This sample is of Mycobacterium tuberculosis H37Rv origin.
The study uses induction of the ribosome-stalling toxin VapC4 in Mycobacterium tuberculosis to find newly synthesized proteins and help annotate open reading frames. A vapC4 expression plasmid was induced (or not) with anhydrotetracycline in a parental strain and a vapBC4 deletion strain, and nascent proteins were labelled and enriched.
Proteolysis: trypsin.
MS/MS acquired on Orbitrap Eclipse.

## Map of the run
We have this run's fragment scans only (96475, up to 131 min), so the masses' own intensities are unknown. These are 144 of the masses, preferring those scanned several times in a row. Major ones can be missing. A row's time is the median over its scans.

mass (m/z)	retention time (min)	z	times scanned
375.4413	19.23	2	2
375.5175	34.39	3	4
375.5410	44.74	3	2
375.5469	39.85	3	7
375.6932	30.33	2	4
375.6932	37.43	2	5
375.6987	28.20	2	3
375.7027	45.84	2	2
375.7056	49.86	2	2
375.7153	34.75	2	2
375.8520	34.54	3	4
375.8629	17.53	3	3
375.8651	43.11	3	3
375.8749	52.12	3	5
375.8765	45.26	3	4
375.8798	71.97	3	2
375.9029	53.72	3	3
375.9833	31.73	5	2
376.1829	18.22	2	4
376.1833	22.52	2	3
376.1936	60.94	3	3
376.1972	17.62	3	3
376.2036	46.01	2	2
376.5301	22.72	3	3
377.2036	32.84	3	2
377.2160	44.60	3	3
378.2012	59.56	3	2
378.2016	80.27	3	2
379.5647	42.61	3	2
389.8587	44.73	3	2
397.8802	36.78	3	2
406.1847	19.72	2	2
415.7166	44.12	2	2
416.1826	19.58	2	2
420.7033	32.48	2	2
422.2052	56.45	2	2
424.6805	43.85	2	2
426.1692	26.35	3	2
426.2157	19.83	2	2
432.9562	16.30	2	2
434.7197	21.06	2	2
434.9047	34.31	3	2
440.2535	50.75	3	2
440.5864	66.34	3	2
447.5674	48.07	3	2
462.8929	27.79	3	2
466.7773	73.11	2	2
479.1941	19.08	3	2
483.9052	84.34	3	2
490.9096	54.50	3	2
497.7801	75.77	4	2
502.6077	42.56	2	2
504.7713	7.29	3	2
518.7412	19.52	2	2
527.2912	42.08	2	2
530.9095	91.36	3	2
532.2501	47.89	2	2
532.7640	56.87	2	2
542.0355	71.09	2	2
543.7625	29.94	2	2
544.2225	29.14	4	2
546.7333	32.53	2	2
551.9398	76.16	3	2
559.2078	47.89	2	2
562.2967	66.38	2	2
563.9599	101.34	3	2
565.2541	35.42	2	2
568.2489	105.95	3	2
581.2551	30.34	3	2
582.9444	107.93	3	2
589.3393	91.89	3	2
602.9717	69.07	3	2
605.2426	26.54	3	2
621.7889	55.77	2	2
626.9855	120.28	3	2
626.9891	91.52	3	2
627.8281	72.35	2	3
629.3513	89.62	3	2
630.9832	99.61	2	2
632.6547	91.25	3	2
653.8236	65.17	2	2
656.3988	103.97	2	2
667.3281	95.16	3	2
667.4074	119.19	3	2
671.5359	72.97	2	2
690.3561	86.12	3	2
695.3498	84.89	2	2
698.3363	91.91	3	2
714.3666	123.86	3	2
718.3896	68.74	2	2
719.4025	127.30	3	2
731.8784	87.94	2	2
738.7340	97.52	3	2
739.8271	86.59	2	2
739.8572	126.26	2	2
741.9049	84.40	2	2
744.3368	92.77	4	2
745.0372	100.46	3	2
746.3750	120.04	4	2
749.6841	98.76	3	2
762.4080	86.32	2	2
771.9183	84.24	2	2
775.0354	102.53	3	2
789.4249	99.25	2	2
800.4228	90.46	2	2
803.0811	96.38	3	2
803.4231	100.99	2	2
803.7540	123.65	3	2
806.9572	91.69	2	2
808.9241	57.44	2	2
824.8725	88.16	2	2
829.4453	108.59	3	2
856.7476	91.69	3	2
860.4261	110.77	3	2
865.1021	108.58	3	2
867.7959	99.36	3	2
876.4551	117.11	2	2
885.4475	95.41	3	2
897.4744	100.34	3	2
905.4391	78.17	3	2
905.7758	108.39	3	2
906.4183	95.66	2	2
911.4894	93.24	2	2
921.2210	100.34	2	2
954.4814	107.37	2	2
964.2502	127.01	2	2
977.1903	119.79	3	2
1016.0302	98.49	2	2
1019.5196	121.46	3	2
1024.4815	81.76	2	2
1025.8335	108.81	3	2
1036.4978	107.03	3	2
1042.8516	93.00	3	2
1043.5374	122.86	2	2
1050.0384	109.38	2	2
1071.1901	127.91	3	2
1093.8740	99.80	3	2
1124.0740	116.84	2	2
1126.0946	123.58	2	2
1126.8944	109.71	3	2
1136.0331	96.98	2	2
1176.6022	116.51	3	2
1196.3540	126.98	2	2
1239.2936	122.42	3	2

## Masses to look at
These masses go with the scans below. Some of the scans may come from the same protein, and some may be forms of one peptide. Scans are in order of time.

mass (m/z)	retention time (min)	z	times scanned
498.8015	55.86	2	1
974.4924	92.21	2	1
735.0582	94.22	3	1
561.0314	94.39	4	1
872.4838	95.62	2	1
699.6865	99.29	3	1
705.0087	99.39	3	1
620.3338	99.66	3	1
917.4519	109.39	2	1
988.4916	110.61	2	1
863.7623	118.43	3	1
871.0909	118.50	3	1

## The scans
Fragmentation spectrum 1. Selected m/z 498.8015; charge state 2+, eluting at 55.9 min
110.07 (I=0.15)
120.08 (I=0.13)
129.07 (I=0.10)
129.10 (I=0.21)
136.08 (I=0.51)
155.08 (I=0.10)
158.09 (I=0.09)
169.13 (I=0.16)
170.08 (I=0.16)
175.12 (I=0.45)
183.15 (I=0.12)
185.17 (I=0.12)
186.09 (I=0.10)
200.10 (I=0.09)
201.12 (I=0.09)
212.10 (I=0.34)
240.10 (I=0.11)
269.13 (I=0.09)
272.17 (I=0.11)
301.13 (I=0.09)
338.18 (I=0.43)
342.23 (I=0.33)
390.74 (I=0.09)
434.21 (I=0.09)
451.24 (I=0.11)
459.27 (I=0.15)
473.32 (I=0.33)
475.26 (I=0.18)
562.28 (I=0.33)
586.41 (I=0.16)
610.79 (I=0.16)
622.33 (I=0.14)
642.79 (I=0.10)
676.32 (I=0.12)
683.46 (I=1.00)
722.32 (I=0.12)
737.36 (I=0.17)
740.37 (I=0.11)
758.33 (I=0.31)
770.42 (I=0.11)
Candidates, best first:
- AGANPLGLKR	high, 99%
Assigned peaks:
175.12,y1 +R
473.32,y4 +GLK
586.41,y5 +L
683.46,y6 +P
342.23,y6^2+
129.07,b2 +AG
200.10,b3 +A
158.09,y1-NH3
390.74,y7-NH3^2+

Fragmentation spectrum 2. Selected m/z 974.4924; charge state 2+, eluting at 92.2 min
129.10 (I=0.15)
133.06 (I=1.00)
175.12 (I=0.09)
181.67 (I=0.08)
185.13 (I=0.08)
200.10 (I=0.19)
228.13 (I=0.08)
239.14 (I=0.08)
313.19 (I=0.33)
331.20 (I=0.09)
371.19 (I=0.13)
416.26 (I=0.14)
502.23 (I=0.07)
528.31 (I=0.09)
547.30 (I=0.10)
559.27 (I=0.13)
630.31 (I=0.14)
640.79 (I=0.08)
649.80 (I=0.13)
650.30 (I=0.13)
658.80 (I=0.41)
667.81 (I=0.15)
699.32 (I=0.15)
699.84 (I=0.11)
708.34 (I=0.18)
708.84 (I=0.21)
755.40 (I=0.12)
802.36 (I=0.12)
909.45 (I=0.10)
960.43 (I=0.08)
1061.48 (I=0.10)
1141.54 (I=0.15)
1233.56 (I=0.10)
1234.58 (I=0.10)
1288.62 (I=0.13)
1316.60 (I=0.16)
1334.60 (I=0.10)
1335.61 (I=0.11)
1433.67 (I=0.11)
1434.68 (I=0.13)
Candidates, best first:
- KTDDVAGDGTTTATVLAQAL	fairly high, 90%
Assigned peaks:
331.20,y3 +QAL
559.27,b5
630.31,b6 +A
802.36,b8 +GD
960.43,b10 +GT
1061.48,b11 +T
1233.56,b13 +TA
1334.60,b14 +T
667.81,b14^2+
1433.67,b15 +V
185.13,y2-H2O
313.19,y3-H2O
1316.60,b14-H2O
658.80,b14-H2O^2+
708.34,b15-H2O^2+
708.84,b15-NH3^2+
228.13,internal-VAG
1434.68,b15 isotope

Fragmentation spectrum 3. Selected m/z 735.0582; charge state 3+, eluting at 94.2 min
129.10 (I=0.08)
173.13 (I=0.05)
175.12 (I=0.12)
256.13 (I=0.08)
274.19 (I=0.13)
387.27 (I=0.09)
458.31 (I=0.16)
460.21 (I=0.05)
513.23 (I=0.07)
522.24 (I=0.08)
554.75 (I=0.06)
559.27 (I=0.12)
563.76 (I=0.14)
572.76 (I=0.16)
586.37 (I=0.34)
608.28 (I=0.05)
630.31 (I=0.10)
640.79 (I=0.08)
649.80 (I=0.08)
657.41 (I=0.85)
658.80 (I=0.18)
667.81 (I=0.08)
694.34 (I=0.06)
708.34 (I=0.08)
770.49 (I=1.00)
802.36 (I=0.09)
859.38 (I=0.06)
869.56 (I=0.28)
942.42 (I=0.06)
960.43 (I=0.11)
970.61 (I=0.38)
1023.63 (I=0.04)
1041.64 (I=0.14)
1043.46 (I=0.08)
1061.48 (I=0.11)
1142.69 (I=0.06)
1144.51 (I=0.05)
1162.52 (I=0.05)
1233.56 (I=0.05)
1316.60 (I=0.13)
Compared with scan 2, the neutral mass is about 255.18 Da heavier. Recurring here: scan 2's b5, b6, b8, b10, b11, b13 and b14^2+. Shifted by that mass: that scan's y3 to 586.37 (y5 here).
Candidates, best first:
- KTDDVAGDGTTTATVLAQALVR	high, 99%
Assigned peaks:
175.12,y1 +R
274.19,y2 +V
387.27,y3 +L
458.31,y4 +A
586.37,y5 +Q
657.41,y6 +A
770.49,y7 +L
869.56,y8 +V
970.61,y9 +T
1041.64,y10 +A
1142.69,y11 +T
460.21,b4
559.27,b5 +V
630.31,b6 +A
802.36,b8 +GD
859.38,b9 +G
960.43,b10 +T
1061.48,b11 +T
1162.52,b12 +T
1233.56,b13 +A
667.81,b14^2+ +T
1023.63,y10-H2O
942.42,b10-H2O
1043.46,b11-H2O
522.24,b11-H2O^2+
1144.51,b12-H2O
572.76,b12-H2O^2+
608.28,b13-H2O^2+
1316.60,b14-H2O
658.80,b14-H2O^2+
708.34,b15-H2O^2+

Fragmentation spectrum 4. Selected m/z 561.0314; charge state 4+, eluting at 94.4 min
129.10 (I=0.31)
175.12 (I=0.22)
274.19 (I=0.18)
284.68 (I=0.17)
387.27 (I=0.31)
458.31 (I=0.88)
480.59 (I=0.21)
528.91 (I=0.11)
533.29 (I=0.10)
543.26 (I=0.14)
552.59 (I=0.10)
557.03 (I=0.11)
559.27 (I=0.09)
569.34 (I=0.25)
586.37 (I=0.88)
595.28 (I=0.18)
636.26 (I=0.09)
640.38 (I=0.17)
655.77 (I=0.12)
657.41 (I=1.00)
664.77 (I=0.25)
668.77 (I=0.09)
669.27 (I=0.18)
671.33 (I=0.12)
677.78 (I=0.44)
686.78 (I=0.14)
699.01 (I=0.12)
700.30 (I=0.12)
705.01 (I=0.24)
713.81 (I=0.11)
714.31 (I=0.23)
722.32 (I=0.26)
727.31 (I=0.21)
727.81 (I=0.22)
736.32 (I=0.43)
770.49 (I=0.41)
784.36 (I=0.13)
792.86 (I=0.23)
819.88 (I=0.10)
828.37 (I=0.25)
Candidates, best first:
- KTDDVAGDGTTTATVLAQALVR plus a calcium ion in place of two protons (+37.947 Da), site not determined	low, 40%
Assigned peaks:
175.12,y1 +R
274.19,y2 +V
387.27,y3 +L
458.31,y4 +A
586.37,y5 +Q
657.41,y6 +A
770.49,y7 +L
559.27,b5
636.26,b13^2+
686.78,b14^2+ +T
736.32,b15^2+ +V
792.86,b16^2+ +L
828.37,b17^2+ +A
569.34,y5-NH3
640.38,y6-NH3
677.78,b14-H2O^2+
727.31,b15-H2O^2+
727.81,b15-NH3^2+

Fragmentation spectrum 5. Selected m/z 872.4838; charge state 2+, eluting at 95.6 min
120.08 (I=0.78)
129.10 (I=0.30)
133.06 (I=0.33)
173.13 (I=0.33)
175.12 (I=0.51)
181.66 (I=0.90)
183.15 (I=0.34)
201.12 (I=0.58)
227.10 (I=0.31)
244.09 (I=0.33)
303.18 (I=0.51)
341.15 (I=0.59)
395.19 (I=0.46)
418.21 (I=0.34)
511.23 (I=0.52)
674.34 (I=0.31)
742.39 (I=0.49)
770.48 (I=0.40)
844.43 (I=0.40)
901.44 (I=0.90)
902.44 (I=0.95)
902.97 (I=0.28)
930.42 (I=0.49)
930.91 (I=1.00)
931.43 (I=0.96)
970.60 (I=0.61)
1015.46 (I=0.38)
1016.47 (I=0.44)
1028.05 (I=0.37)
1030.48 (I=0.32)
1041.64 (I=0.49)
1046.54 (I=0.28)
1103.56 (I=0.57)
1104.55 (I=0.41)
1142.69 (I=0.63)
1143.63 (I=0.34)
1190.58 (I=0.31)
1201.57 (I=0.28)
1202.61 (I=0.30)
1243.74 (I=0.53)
Compared with scan 3, this peptide measures about 459.20 Da lighter. Shared peaks include that scan's y1, y7, y9, y10 and y11.
Candidates, best first:
- VAGDGTTTATVLAQALVR	fairly high, 90%
Assigned peaks:
175.12,y1 +R
770.48,y7
970.60,y9 +TV
1041.64,y10 +A
1142.69,y11 +T
1243.74,y12 +T

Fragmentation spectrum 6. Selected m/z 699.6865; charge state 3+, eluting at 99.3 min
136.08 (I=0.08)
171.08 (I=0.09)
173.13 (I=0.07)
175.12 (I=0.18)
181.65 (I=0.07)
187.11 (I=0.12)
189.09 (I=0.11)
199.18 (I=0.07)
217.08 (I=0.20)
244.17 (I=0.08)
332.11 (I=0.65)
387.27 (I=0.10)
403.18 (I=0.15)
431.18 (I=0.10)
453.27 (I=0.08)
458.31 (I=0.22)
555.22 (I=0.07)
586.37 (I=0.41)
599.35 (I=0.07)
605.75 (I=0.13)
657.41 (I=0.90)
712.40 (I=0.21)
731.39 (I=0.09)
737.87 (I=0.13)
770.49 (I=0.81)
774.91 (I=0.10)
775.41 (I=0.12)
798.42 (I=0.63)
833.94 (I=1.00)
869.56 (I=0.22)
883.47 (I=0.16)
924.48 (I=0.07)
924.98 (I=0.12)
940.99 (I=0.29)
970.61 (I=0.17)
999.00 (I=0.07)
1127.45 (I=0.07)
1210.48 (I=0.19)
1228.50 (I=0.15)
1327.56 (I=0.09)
Against scan 3, the neutral mass is about 106.12 Da lighter. Recurring here: scan 3's y1, y3, y4, y5, y6, y7, y8 and y9. Moved by the same mass: scan 3's b13 to 1127.45 (b12 here).
Candidates, best first:
- TDDVAGDGTTTATVLAQALVR with a sodium ion in place of a proton (+21.982 Da) (unlocalised)	fairly high, 90%
Assigned peaks:
175.12,y1 +R
387.27,y3 +LV
458.31,y4 +A
586.37,y5 +Q
657.41,y6 +A
770.49,y7 +L
869.56,y8 +V
970.61,y9 +T
798.42,y16^2+
833.94,y17^2+ +A
883.47,y18^2+ +V
940.99,y19^2+ +D
217.08,b2 +TD
332.11,b3 +D
431.18,b4 +V
1127.45,b12
1228.50,b13 +T
1327.56,b14 +V
1210.48,b13-H2O
189.09,a2
403.18,a4

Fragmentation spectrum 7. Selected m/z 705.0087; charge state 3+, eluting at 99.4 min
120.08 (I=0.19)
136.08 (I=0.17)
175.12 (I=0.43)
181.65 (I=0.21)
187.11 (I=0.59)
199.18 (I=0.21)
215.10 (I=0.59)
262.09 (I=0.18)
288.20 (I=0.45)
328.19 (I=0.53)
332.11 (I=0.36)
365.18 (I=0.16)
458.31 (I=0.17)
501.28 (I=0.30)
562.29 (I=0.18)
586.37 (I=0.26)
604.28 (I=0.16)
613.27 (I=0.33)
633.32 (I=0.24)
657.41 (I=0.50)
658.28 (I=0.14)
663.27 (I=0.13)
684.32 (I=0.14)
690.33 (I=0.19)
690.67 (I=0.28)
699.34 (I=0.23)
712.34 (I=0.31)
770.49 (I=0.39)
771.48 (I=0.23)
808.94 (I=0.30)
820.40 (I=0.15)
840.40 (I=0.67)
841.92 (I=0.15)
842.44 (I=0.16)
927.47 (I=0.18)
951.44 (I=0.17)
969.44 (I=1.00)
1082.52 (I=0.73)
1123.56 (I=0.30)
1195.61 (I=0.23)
Candidates, best first:
- TDDVAGDGTTTATVLAQALVR with a calcium ion in place of two protons (+37.947 Da) (unlocalised)	low, 40%
Assigned peaks:
175.12,y1 +R
458.31,y4 +ALV
586.37,y5 +Q
657.41,y6 +A
770.49,y7 +L
841.92,y17^2+
332.11,b3 +TDD
699.34,parent-NH3^3+

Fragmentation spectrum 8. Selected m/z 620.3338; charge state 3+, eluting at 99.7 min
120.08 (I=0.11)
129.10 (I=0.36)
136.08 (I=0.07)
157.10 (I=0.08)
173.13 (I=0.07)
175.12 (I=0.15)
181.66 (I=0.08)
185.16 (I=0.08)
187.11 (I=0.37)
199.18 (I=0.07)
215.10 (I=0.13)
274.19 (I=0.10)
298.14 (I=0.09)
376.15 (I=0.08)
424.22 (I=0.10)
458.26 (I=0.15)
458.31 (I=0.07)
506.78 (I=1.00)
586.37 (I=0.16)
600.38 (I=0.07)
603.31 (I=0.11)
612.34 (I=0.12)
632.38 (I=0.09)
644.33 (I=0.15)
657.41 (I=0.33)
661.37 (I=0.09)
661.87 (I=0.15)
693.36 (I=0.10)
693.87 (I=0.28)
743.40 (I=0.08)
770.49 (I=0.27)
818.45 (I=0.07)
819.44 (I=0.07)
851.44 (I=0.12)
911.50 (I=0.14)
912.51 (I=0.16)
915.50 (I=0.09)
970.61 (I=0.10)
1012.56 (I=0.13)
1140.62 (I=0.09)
Relative to scan 5, the neutral mass is about 115.03 Da heavier. The peaks in common include that scan's y1, y7 and y9.
Candidates, best first:
- DVAGDGTTTATVLAQALVR	fairly high, 90%
Assigned peaks:
175.12,y1 +R
274.19,y2 +V
458.31,y4 +AL
586.37,y5 +Q
657.41,y6 +A
770.49,y7 +L
970.61,y9 +TV
215.10,b2 +DV
187.11,a2

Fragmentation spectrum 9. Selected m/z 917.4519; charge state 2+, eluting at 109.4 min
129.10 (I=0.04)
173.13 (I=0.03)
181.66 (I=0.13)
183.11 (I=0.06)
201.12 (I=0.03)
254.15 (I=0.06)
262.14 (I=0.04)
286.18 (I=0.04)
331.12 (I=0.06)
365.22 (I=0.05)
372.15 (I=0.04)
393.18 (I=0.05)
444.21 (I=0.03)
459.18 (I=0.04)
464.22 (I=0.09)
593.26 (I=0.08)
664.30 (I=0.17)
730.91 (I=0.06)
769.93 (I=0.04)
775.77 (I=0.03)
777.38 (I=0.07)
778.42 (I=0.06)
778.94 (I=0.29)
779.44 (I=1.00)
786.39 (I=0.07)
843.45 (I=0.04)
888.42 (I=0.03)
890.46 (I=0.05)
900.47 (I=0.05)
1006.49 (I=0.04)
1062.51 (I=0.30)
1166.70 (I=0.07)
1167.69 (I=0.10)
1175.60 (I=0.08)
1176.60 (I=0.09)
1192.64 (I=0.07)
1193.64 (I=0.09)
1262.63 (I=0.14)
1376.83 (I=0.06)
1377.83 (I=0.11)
Candidates, best first:
- ISAGDQSIGDLIAEAMDK	high, 99%
Assigned peaks:
262.14,y2 +DK
393.18,y3 +M
464.22,y4 +A
593.26,y5 +E
664.30,y6 +A
777.38,y7 +I
890.46,y8 +L
1062.51,y10 +GD
1175.60,y11 +I
1262.63,y12 +S
201.12,b2 +IS
444.21,b5 +AGD
129.10,y1-H2O
183.11,b2-H2O
254.15,b3-H2O
173.13,a2
331.12,internal-DQS
372.15,internal-AGDQ
1176.60,y11 isotope

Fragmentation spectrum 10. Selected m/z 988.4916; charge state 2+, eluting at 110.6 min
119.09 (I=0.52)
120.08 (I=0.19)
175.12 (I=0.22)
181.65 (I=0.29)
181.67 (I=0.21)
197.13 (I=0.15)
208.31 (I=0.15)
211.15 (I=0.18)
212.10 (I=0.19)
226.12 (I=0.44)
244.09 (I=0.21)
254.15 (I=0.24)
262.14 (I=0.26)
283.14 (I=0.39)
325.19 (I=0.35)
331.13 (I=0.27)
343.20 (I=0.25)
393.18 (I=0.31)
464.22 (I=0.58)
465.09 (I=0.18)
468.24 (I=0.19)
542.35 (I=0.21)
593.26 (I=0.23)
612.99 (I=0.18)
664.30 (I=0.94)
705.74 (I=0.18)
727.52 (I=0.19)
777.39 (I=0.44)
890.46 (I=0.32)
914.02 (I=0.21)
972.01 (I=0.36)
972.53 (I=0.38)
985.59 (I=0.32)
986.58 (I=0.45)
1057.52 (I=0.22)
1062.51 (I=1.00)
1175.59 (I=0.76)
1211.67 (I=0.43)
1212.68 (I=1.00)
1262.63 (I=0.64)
Against scan 9, this peptide measures about 142.08 Da heavier. The peaks in common include scan 9's y4, y5, y6, y7, y8, y10, y11 and y12. Moved by the same mass: scan 9's b2 to 343.20 (b4 here).
Candidates, best first:
- AAISAGDQSIGDLIAEAMDK	fairly high, 90%
Assigned peaks:
262.14,y2 +DK
393.18,y3 +M
464.22,y4 +A
593.26,y5 +E
664.30,y6 +A
777.39,y7 +I
890.46,y8 +L
1062.51,y10 +GD
1175.59,y11 +I
1262.63,y12 +S
343.20,b4
325.19,b4-H2O
244.09,internal-DQ
331.13,internal-DQS

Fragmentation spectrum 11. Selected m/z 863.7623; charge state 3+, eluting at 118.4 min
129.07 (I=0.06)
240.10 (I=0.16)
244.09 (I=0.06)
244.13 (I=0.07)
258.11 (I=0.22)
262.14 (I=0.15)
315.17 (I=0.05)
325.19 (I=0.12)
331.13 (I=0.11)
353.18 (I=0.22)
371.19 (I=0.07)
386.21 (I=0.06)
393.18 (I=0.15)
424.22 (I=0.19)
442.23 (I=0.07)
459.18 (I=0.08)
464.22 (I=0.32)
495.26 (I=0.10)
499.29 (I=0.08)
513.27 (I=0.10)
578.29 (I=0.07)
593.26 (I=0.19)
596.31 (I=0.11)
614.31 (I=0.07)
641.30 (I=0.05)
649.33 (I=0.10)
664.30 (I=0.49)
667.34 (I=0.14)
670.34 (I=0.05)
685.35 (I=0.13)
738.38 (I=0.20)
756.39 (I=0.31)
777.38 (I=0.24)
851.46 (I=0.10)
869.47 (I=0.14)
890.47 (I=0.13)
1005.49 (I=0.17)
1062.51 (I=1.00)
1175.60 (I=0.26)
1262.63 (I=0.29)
Against scan 10, the neutral mass is about 613.30 Da heavier. The peaks in common include that scan's y4, y5, y6, y7, y8, y10, y11 and y12.
Candidates, best first:
- EQIAATAAISAGDQSIGDLIAEAMDK	high, 99%
Assigned peaks:
262.14,y2 +DK
393.18,y3 +M
464.22,y4 +A
593.26,y5 +E
664.30,y6 +A
777.38,y7 +I
890.47,y8 +L
1005.49,y9 +D
1062.51,y10 +G
1175.60,y11 +I
1262.63,y12 +S
258.11,b2 +EQ
371.19,b3 +I
442.23,b4 +A
513.27,b5 +A
614.31,b6 +T
685.35,b7 +A
756.39,b8 +A
869.47,b9 +I
244.13,y2-H2O
240.10,b2-H2O
353.18,b3-H2O
424.22,b4-H2O
495.26,b5-H2O
596.31,b6-H2O
667.34,b7-H2O
738.38,b8-H2O
851.46,b9-H2O
129.07,internal-AG
244.09,internal-DQ
315.17,internal-AATA
331.13,internal-DQS
386.21,internal-QSIG

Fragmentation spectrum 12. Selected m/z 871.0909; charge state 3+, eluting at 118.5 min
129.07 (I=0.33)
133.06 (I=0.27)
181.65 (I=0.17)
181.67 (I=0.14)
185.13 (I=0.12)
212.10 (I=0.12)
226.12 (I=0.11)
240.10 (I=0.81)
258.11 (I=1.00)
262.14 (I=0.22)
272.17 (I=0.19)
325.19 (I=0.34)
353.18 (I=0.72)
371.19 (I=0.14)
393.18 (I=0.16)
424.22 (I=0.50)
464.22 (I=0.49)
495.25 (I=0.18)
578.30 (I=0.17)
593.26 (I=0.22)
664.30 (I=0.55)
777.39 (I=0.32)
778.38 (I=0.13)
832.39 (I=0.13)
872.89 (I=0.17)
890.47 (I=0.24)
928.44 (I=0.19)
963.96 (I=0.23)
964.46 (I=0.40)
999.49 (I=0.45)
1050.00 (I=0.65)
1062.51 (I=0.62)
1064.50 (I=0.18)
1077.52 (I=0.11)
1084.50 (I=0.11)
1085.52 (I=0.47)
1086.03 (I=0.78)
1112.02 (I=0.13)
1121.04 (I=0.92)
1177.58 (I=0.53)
Against scan 11, the neutral mass is about 21.99 Da heavier. Recurring here: that scan's y2, y3, y4, y5, y6, y7, y8 and y10.
Candidates, best first:
- EQIAATAAISAGDQSIGDLIAEAMDK + a sodium ion in place of a proton (+21.982 Da) (site open)	fairly high, 90%
Assigned peaks:
262.14,y2 +DK
393.18,y3 +M
464.22,y4 +A
593.26,y5 +E
664.30,y6 +A
777.39,y7 +I
890.47,y8 +L
1062.51,y10 +GD
928.44,y18^2+
963.96,y19^2+ +A
999.49,y20^2+ +A
1050.00,y21^2+ +T
1085.52,y22^2+ +A
1121.04,y23^2+ +A
1177.58,y24^2+ +I
258.11,b2 +EQ
371.19,b3 +I
1112.02,y23-H2O^2+
240.10,b2-H2O
353.18,b3-H2O
424.22,b4-H2O
495.25,b5-H2O
129.07,internal-AG
185.13,internal-IA
964.46,y19^2+ isotope
1086.03,y22^2+ isotope

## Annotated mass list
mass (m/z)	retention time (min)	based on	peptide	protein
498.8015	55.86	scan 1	AGANPLGLKR	groEL2
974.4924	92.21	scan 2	KTDDVAGDGTTTATVLAQAL	groEL2
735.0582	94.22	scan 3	KTDDVAGDGTTTATVLAQALVR	groEL2
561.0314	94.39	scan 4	KTDDVAGDGTTTATVLAQALVR, carrying a calcium ion in place of two protons (+37.947 Da) at an undetermined site (only a guess)	groEL2, if the peptide is right
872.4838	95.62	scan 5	VAGDGTTTATVLAQALVR	groEL2
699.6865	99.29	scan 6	TDDVAGDGTTTATVLAQALVR with a sodium ion in place of a proton (+21.982 Da); the site is not settled	groEL2
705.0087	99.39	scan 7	TDDVAGDGTTTATVLAQALVR and a calcium ion in place of two protons (+37.947 Da), position not fixed by the fragments (only a guess)	groEL2, if the peptide is right
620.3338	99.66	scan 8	DVAGDGTTTATVLAQALVR	groEL2
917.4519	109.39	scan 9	ISAGDQSIGDLIAEAMDK	groEL2
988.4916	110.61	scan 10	AAISAGDQSIGDLIAEAMDK	groEL2
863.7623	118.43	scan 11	EQIAATAAISAGDQSIGDLIAEAMDK	groEL2
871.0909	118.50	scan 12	EQIAATAAISAGDQSIGDLIAEAMDK plus a sodium ion in place of a proton (+21.982 Da), site not determined	groEL2

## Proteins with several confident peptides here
- Scans 1, 2, 3, 5, 6, 8, 9, 10, 11 and 12: 9 peptides of Chaperonin GroEL 2 (groEL2, P9WPE7). These scans cover residues 79-100, 108-117 and 141-166 of its 540 residues. Scans 4 and 7 may belong here too.